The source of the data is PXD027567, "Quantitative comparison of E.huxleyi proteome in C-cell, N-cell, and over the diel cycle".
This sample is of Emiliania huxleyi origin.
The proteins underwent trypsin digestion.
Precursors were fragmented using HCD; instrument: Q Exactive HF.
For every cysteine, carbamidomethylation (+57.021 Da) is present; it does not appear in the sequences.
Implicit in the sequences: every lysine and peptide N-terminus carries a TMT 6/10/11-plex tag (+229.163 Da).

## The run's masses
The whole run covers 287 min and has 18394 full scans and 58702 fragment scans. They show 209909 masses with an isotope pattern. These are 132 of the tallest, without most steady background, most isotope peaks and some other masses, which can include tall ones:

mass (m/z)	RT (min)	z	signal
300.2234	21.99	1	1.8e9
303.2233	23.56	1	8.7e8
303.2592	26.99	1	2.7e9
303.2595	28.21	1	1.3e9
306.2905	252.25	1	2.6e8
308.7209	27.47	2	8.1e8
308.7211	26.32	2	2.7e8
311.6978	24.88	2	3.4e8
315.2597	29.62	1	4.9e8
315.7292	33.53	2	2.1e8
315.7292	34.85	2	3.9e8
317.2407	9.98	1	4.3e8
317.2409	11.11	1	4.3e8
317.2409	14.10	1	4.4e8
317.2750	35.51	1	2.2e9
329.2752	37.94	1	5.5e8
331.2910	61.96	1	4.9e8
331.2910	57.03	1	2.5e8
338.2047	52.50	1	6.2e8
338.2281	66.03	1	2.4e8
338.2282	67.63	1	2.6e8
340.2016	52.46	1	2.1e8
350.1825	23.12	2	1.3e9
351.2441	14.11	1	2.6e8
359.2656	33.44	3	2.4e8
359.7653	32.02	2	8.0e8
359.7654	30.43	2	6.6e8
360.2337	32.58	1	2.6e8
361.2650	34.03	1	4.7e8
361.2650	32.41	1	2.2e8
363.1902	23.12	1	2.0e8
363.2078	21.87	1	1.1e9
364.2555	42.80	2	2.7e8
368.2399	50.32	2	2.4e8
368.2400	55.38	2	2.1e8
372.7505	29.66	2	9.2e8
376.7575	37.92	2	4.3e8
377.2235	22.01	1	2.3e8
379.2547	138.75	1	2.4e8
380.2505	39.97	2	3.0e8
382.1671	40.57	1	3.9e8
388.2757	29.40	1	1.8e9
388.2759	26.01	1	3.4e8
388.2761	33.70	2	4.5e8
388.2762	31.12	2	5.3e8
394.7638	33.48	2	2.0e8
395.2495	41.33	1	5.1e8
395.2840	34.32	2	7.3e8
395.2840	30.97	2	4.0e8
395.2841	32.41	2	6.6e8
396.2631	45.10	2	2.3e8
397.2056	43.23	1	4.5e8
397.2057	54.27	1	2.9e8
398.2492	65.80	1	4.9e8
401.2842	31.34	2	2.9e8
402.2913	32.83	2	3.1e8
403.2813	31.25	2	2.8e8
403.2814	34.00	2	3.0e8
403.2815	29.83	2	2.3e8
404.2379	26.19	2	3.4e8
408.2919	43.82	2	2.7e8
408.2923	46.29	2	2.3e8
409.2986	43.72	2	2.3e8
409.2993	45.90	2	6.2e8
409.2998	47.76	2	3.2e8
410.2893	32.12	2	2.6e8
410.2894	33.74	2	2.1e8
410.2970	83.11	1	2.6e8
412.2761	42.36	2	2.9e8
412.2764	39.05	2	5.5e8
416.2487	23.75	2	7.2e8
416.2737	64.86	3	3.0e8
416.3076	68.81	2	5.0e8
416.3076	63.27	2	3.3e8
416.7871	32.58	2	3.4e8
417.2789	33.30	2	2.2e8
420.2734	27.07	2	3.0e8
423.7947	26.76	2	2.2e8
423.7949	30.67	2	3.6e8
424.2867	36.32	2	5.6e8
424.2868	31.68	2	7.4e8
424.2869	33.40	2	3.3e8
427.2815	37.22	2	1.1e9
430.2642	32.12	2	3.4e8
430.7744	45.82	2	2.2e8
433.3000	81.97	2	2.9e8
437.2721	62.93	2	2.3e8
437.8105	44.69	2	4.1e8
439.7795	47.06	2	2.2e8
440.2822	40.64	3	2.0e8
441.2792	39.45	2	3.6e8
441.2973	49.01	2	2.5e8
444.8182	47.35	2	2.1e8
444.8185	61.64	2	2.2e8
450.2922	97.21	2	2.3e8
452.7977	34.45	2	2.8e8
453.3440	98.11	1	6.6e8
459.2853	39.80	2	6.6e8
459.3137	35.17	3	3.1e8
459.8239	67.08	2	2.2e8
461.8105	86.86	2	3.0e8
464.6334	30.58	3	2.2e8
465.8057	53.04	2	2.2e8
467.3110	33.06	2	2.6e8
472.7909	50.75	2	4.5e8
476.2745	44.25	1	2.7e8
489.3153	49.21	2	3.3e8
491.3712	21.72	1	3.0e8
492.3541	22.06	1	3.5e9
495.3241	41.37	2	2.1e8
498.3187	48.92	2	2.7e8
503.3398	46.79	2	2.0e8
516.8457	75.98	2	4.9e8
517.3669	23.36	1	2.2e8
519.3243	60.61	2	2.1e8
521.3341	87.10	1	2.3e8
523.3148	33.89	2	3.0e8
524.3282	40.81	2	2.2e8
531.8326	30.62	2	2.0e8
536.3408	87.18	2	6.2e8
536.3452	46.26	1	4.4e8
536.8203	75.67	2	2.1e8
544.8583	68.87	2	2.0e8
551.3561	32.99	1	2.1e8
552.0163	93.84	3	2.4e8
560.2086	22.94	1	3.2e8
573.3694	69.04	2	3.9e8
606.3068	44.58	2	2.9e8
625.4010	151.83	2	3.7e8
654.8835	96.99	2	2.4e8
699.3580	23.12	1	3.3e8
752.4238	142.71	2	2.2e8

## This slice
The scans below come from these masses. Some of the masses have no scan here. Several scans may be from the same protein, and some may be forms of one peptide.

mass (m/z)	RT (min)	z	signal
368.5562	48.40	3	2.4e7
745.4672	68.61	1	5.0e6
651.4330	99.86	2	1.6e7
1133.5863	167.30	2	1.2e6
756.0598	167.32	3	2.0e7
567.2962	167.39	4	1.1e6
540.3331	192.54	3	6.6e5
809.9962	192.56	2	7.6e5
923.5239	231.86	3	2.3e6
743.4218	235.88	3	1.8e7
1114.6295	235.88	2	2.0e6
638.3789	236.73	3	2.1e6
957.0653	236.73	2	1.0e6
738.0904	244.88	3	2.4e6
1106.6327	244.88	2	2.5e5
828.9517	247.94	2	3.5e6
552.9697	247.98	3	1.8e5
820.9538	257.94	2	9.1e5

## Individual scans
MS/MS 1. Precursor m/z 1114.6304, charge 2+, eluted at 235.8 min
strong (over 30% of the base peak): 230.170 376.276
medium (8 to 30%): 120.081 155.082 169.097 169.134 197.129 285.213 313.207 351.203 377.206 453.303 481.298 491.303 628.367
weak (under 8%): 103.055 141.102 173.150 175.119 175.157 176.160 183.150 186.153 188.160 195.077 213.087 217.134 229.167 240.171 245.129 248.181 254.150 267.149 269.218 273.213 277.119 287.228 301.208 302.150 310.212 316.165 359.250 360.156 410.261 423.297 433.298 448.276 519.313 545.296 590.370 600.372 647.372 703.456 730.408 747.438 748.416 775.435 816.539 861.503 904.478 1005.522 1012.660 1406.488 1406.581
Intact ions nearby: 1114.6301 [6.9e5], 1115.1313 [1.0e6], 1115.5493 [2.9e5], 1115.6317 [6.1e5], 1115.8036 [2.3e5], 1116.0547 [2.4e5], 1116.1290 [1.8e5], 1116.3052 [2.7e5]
Top candidate: M(ox)PAFFETFPVILVDK
Estimated probability: 99%
Fragment ions: 230.170 [whole tag], 376.276 [y1], 120.081 [imm. F], 377.206 [b1], 628.367 [b4-CH4SO], 491.303 [y2], 481.298 [b3-CH4SO], 316.165 [internal-PAF], 904.478 [b6-CH4SO], 590.370 [y3], 1012.660 [y7], 775.435 [b5-CH4SO], 310.212 [internal-PVI], 703.456 [y4], 816.539 [y5], 423.297 [internal-PVIL], 1005.522 [b7-CH4SO], 410.261 [b2-CH4SO], 359.250 [y1-NH3], 545.296 [b3]

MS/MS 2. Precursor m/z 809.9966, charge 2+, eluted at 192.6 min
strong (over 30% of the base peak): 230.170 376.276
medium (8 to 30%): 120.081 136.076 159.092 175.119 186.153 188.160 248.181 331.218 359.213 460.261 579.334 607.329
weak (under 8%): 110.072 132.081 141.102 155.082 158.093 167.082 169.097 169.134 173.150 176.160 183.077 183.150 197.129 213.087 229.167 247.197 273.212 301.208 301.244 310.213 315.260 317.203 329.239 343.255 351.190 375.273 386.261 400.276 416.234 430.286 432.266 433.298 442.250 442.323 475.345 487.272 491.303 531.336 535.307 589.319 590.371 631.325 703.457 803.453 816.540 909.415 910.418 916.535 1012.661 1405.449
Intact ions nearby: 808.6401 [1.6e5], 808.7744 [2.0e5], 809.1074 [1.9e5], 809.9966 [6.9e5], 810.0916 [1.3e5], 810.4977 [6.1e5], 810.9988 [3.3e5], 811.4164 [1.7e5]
Relative to scan 1, this peptide measures about 609.27 Da lighter. Shared peaks include that scan's y1, y2, y3, y4, y5 and y7.
Top candidate: ETFPVILVDK
Estimated probability: 99%
Fragment ions: 230.170 [whole tag], 376.276 [y1], 359.213 [b1], 460.261 [b2], 120.081 [imm. F], 607.329 [b3], 331.218 [a1], 579.334 [a3], 432.266 [a2], 590.371 [y3], 491.303 [y2], 310.213 [internal-PVI], 916.535 [b6], 703.457 [y4], 442.250 [b2-H2O], 1012.661 [y7], 803.453 [b5], 816.540 [y5], 589.319 [b3-H2O]

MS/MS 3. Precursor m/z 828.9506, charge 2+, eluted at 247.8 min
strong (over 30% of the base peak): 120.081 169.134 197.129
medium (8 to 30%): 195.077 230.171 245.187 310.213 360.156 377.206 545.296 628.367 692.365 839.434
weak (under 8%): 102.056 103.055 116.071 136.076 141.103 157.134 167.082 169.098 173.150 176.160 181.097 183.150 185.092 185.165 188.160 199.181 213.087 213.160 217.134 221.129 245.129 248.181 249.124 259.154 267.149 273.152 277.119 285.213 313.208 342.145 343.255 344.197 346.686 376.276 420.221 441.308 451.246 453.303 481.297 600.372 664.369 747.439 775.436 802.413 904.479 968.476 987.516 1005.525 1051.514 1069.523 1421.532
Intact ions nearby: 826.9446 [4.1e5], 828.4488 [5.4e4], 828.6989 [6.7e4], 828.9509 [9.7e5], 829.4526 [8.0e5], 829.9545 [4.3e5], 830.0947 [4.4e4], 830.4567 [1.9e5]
Relative to scan 1, the neutral mass is about 571.36 Da lighter. Shared peaks include that scan's b1 and b3. Moved by the same mass: that scan's y5 to 245.187 (y2 here), y7 to 441.308 (y4 here).
Top candidate: M(ox)PAFFETFPVIL
Estimated probability: 99%
Fragment ions: 120.081 [imm. F], 692.365 [b4], 245.187 [y2], 230.171 [whole tag], 377.206 [b1], 628.367 [b4-CH4SO], 310.213 [internal-PVI], 545.296 [b3], 839.434 [b5], 1051.514 [b7-H2O], 481.297 [b3-CH4SO], 968.476 [b6], 441.308 [y4], 904.479 [b6-CH4SO], 775.436 [b5-CH4SO], 664.369 [a4], 344.197 [internal-FPV], 102.056 [imm. E], 1005.525 [b7-CH4SO], 1069.523 [b7]

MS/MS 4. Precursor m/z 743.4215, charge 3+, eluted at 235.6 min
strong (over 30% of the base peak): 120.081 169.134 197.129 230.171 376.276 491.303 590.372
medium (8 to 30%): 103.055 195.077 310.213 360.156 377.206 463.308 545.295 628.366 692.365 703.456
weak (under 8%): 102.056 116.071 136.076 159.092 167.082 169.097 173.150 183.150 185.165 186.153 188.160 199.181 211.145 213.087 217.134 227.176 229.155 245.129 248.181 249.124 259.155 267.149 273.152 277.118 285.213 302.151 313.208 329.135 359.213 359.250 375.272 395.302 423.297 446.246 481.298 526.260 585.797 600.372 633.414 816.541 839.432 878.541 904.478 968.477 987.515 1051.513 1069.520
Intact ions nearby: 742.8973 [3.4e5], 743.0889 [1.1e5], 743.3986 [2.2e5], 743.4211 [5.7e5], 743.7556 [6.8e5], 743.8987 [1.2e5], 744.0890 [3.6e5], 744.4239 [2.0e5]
The same neutral mass as scan 1, at another charge and at about the same time. Recurring here: scan 1's b1, b3, y1, y2, y3, y4 and y5.
Top candidate: M(ox)PAFFETFPVILVDK
Estimated probability: 99%
Fragment ions: 120.081 [imm. F], 376.276 [y1], 169.134 [internal-PV-CO], 197.129 [internal-PV], 230.171 [whole tag], 491.303 [y2], 590.372 [y3], 692.365 [b4], 310.213 [internal-PVI], 377.206 [b1], 703.456 [y4], 628.366 [b4-CH4SO], 545.295 [b3], 199.181 [internal-IL-CO], 839.432 [b5], 1051.513 [b7-H2O], 217.134 [internal-FP-CO], 277.118 [internal-FE], 481.298 [b3-CH4SO], 816.541 [y5], 245.129 [internal-FP], 169.097 [internal-PA], 968.477 [b6], 102.056 [imm. E], 227.176 [internal-IL], 423.297 [internal-PVIL], 249.124 [internal-TF], 359.250 [y1-NH3], 904.478 [b6-CH4SO], 1069.520 [b7]

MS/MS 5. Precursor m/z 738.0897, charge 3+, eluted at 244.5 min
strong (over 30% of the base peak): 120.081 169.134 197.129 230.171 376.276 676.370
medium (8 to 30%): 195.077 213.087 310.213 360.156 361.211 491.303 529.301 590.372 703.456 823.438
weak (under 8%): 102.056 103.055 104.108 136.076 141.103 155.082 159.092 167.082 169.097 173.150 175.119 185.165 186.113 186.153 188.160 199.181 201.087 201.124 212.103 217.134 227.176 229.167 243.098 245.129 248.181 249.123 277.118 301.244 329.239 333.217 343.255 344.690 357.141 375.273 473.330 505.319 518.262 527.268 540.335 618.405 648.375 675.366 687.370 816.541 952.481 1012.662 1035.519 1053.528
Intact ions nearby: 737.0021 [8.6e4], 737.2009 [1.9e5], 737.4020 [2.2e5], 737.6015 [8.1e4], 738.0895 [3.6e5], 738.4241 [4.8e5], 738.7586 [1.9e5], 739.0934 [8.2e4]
Against scan 4, this peptide measures about 16.00 Da lighter. Shared peaks include that scan's y1, y2, y3, y4 and y5. Shifted by that mass: that scan's b1 to 361.211, b3 to 529.301, b4 to 676.370, b5 to 823.438, b6 to 952.481.
Top candidate: MPAFFETFPVILVDK
Estimated probability: 99%
Fragment ions: 120.081 [imm. F], 376.276 [y1], 230.171 [whole tag], 676.370 [b4], 169.134 [internal-PV-CO], 197.129 [internal-PV], 491.303 [y2], 590.372 [y3], 529.301 [b3], 361.211 [b1], 310.213 [internal-PVI], 703.456 [y4], 823.438 [b5], 1035.519 [b7-H2O], 169.097 [internal-PA], 141.103 [internal-PA-CO], 648.375 [a4], 199.181 [internal-IL-CO], 952.481 [b6], 816.541 [y5], 277.118 [internal-FE], 249.123 [internal-TF], 102.056 [imm. E], 333.217 [a1], 1053.528 [b7], 227.176 [internal-IL], 245.129 [internal-FP], 217.134 [internal-FP-CO], 1012.662 [y7]

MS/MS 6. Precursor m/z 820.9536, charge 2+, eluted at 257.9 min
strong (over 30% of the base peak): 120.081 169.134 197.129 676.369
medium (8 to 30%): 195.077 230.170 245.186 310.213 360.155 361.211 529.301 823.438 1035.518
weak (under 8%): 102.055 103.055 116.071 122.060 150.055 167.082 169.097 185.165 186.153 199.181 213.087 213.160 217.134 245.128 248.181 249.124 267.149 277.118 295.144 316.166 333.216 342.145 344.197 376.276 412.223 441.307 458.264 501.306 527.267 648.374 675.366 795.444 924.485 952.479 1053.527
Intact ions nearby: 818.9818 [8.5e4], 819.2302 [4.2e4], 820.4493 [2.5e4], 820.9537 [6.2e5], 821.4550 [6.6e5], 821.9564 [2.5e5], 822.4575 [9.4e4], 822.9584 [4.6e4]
Compared with scan 3, this peptide measures about 15.99 Da lighter. Recurring here: scan 3's y2 and y4. Shifted by that mass: scan 3's b1 to 361.211, b3 to 529.301, b4 to 676.369, b5 to 823.438, b6 to 952.479.
Top candidate: MPAFFETFPVIL
Estimated probability: 99%
Fragment ions: 120.081 [imm. F], 169.134 [internal-PV-CO], 197.129 [internal-PV], 676.369 [b4], 245.186 [y2], 361.211 [b1], 529.301 [b3], 230.170 [whole tag], 310.213 [internal-PVI], 823.438 [b5], 1035.518 [b7-H2O], 333.216 [a1], 648.374 [a4], 952.479 [b6], 277.118 [internal-FE], 245.128 [internal-FP], 441.307 [y4], 185.165 [internal-VI-CO], 169.097 [internal-PA], 267.149 [internal-FF-CO], 295.144 [internal-FF], 1053.527 [b7], 217.134 [internal-FP-CO], 249.124 [internal-TF], 102.055 [imm. E], 316.166 [internal-PAF], 213.160 [internal-VI], 501.306 [a3], 795.444 [a5], 924.485 [a6], 344.197 [internal-FPV], 458.264 [b2]

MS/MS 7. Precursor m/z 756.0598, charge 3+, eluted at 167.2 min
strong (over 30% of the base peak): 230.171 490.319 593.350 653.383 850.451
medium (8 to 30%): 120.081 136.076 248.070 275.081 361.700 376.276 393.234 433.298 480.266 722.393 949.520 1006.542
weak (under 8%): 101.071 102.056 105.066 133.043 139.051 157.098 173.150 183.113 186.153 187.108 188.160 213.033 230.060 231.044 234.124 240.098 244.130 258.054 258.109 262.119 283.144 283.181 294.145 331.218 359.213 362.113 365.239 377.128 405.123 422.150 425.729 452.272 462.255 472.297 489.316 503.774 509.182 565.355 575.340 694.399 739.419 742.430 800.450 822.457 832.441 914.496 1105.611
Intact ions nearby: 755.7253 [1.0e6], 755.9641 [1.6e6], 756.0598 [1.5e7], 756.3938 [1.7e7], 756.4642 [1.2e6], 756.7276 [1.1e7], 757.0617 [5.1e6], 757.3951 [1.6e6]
Top candidate: YSIEQVGVSCNFYGGK
Estimated probability: 99%
Fragment ions: 490.319 [y3], 653.383 [y4], 230.171 [whole tag], 850.451 [b5], 593.350 [b3], 433.298 [y2], 480.266 [b2], 722.393 [b4], 1006.542 [b7], 248.070 [internal-SC], 376.276 [y1], 136.076 [imm. Y], 120.081 [imm. F], 393.234 [b1], 275.081 [internal-CN], 949.520 [b6], 565.355 [a3], 240.098 [internal-EQ-H2O], 362.113 [internal-SCN], 234.124 [internal-NF-CO], 575.340 [b3-H2O], 133.043 [imm. C(cam)], 800.450 [y5], 462.255 [b2-H2O], 157.098 [internal-VG], 244.130 [internal-GVS], 822.457 [a5], 230.060 [internal-SC-H2O], 102.056 [imm. E], 262.119 [internal-NF], 509.182 [internal-SCNF], 187.108 [internal-VS], 258.109 [internal-EQ], 365.239 [a1], 832.441 [b5-H2O], 452.272 [a2], 914.496 [y6], 422.150 [internal-CNF], 1105.611 [b8], 694.399 [a4], 101.071 [imm. Q]

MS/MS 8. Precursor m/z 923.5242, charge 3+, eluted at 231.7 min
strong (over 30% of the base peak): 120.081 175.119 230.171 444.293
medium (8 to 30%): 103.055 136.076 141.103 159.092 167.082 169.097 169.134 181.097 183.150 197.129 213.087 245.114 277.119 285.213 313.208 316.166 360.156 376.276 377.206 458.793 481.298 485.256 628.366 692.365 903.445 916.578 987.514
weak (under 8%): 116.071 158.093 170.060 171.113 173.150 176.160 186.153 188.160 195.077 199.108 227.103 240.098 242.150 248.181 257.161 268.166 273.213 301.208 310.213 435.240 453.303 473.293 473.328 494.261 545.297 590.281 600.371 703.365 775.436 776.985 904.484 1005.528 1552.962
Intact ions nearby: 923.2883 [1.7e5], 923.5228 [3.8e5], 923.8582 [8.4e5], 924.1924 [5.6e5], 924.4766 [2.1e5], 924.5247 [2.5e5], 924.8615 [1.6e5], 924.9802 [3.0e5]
Relative to scan 1, the neutral mass is about 540.30 Da heavier. Recurring here: that scan's b1 and b3. Shifted by that mass: scan 1's y1 to 916.578 (y6 here), y7 to 1552.962 (y12 here).
Top candidate: M(ox)PAFFETFPVILVDKDGIVR
Estimated probability: 90%
Fragment ions: 230.171 [whole tag], 120.081 [imm. F], 444.293 [y4], 175.119 [y1], 458.793 [y6++], 628.366 [b4-CH4SO], 377.206 [b1], 481.298 [b3-CH4SO], 692.365 [b4], 916.578 [y6], 316.166 [internal-PAF], 158.093 [y1-NH3], 1005.528 [b7-CH4SO], 545.297 [b3], 776.985 [y12++], 257.161 [y2-NH3], 775.436 [b5-CH4SO], 310.213 [internal-PVI], 1552.962 [y12]

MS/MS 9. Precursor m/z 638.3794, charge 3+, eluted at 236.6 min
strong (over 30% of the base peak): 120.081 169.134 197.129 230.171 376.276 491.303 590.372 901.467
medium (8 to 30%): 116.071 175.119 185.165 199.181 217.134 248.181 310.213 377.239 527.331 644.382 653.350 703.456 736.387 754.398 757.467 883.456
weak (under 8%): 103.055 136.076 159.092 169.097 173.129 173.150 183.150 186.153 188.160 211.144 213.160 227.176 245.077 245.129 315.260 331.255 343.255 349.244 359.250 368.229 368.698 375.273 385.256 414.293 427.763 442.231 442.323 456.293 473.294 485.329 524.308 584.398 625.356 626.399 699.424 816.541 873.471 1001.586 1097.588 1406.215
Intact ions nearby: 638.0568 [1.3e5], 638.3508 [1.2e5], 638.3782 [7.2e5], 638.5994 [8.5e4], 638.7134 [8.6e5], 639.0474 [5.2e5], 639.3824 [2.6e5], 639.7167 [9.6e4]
Compared with scan 2, this peptide measures about 294.14 Da heavier. The peaks in common include that scan's y1, y2, y3, y4 and y5. Moved by the same mass: scan 2's b1 to 653.350 (b3 here), b2 to 754.398 (b4 here), b3 to 901.467 (b5 here), b5 to 1097.588 (b7 here).
Top candidate: FFETFPVILVDK
Estimated probability: 99%
Fragment ions: 376.276 [y1], 120.081 [imm. F], 230.171 [whole tag], 491.303 [y2], 590.372 [y3], 169.134 [internal-PV-CO], 197.129 [internal-PV], 901.467 [b5], 736.387 [b4-H2O], 754.398 [b4], 653.350 [b3], 703.456 [y4], 883.456 [b5-H2O], 199.181 [internal-IL-CO], 185.165 [internal-VI-CO], 377.239 [b1], 310.213 [internal-PVI], 217.134 [internal-FP-CO], 873.471 [a5], 245.129 [internal-FP], 524.308 [b2], 227.176 [internal-IL], 1097.588 [b7], 816.541 [y5], 359.250 [y1-NH3], 349.244 [a1], 213.160 [internal-VI], 473.294 [y2-H2O], 625.356 [a3]

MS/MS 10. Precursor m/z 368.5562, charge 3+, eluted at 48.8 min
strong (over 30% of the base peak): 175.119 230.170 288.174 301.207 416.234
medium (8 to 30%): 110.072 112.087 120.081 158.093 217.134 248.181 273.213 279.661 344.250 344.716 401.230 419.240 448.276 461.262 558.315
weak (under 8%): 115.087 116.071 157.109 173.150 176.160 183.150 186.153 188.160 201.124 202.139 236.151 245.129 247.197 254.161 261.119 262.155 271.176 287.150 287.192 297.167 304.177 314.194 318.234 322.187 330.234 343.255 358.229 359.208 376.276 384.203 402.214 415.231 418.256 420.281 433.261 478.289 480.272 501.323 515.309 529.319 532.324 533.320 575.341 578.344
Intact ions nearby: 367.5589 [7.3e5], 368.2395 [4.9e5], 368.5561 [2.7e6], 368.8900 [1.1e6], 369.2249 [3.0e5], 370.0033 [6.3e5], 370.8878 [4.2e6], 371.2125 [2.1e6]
Top candidate: ADIPFRR
Estimated probability: 98%
Fragment ions: 416.234 [b2], 175.119 [y1], 288.174 [y4++], 230.170 [whole tag], 301.207 [b1], 344.716 [y5++], 273.213 [a1], 279.661 [y4-NH3++], 558.315 [y4-NH3], 112.087 [imm. R-NH3], 158.093 [y1-NH3], 120.081 [imm. F], 461.262 [y3-NH3], 217.134 [internal-PF-CO], 401.230 [internal-PFR], 529.319 [b3], 157.109 [y1-H2O], 245.129 [internal-PF], 575.341 [y4], 478.289 [y3], 304.177 [internal-FR], 501.323 [a3], 314.194 [y2-NH3]

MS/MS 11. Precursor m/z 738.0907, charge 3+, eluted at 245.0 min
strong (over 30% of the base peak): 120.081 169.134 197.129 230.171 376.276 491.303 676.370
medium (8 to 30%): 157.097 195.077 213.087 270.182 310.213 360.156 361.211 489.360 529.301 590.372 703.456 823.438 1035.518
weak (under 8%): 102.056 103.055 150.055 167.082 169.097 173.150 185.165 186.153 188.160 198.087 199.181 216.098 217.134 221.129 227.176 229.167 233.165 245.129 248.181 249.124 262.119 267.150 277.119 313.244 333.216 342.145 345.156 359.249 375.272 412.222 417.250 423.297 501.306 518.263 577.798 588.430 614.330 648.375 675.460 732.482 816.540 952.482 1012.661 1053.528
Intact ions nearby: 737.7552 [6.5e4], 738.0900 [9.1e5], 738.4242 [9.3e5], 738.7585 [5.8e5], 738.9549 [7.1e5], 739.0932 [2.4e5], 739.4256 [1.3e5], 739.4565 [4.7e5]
The same precursor as scan 5. The peaks in common include scan 5's b6, b7, y1, y2, y3, y4, y5 and y7.
Top candidate: MPAFFETFPVILVDK
Estimated probability: 99%
Fragment ions: 120.081 [imm. F], 376.276 [y1], 197.129 [internal-PV], 676.370 [b4], 169.134 [internal-PV-CO], 230.171 [whole tag], 491.303 [y2], 590.372 [y3], 361.211 [b1], 529.301 [b3], 310.213 [internal-PVI], 703.456 [y4], 823.438 [b5], 1035.518 [b7-H2O], 648.375 [a4], 277.119 [internal-FE], 199.181 [internal-IL-CO], 816.540 [y5], 227.176 [internal-IL], 952.482 [b6], 333.216 [a1], 249.124 [internal-TF], 102.056 [imm. E], 1012.661 [y7], 423.297 [internal-PVIL], 245.129 [internal-FP], 1053.528 [b7], 359.249 [y1-NH3], 501.306 [a3], 169.097 [internal-PA], 217.134 [internal-FP-CO], 221.129 [internal-TF-CO]

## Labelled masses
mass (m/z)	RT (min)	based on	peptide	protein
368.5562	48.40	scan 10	ADIPFRR	psbB
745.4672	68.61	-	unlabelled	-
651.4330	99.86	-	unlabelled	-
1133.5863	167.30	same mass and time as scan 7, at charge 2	YSIEQVGVSCNFYGGK	psbB
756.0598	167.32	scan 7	YSIEQVGVSCNFYGGK	psbB
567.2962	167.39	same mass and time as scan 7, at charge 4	YSIEQVGVSCNFYGGK	psbB
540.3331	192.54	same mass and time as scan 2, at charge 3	ETFPVILVDK	psbB
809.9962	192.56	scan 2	ETFPVILVDK	psbB
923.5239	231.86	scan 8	M(ox)PAFFETFPVILVDKDGIVR	psbB
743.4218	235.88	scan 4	M(ox)PAFFETFPVILVDK	psbB
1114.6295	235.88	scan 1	M(ox)PAFFETFPVILVDK	psbB
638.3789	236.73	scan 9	FFETFPVILVDK	psbB
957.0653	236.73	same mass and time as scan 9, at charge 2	FFETFPVILVDK	psbB
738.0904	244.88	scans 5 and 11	MPAFFETFPVILVDK	psbB
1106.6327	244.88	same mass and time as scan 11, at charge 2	MPAFFETFPVILVDK	psbB
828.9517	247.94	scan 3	M(ox)PAFFETFPVIL	psbB
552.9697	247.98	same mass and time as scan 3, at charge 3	M(ox)PAFFETFPVIL	psbB
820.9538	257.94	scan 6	MPAFFETFPVIL	psbB

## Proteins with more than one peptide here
- Scans 1, 2, 3, 4, 5, 6, 7, 8, 9, 10 and 11: 7 peptides of Photosystem II CP47 reaction center protein (psbB, Q4G3C5). These scans cover residues 359-385 and 390-405 of its 509 residues.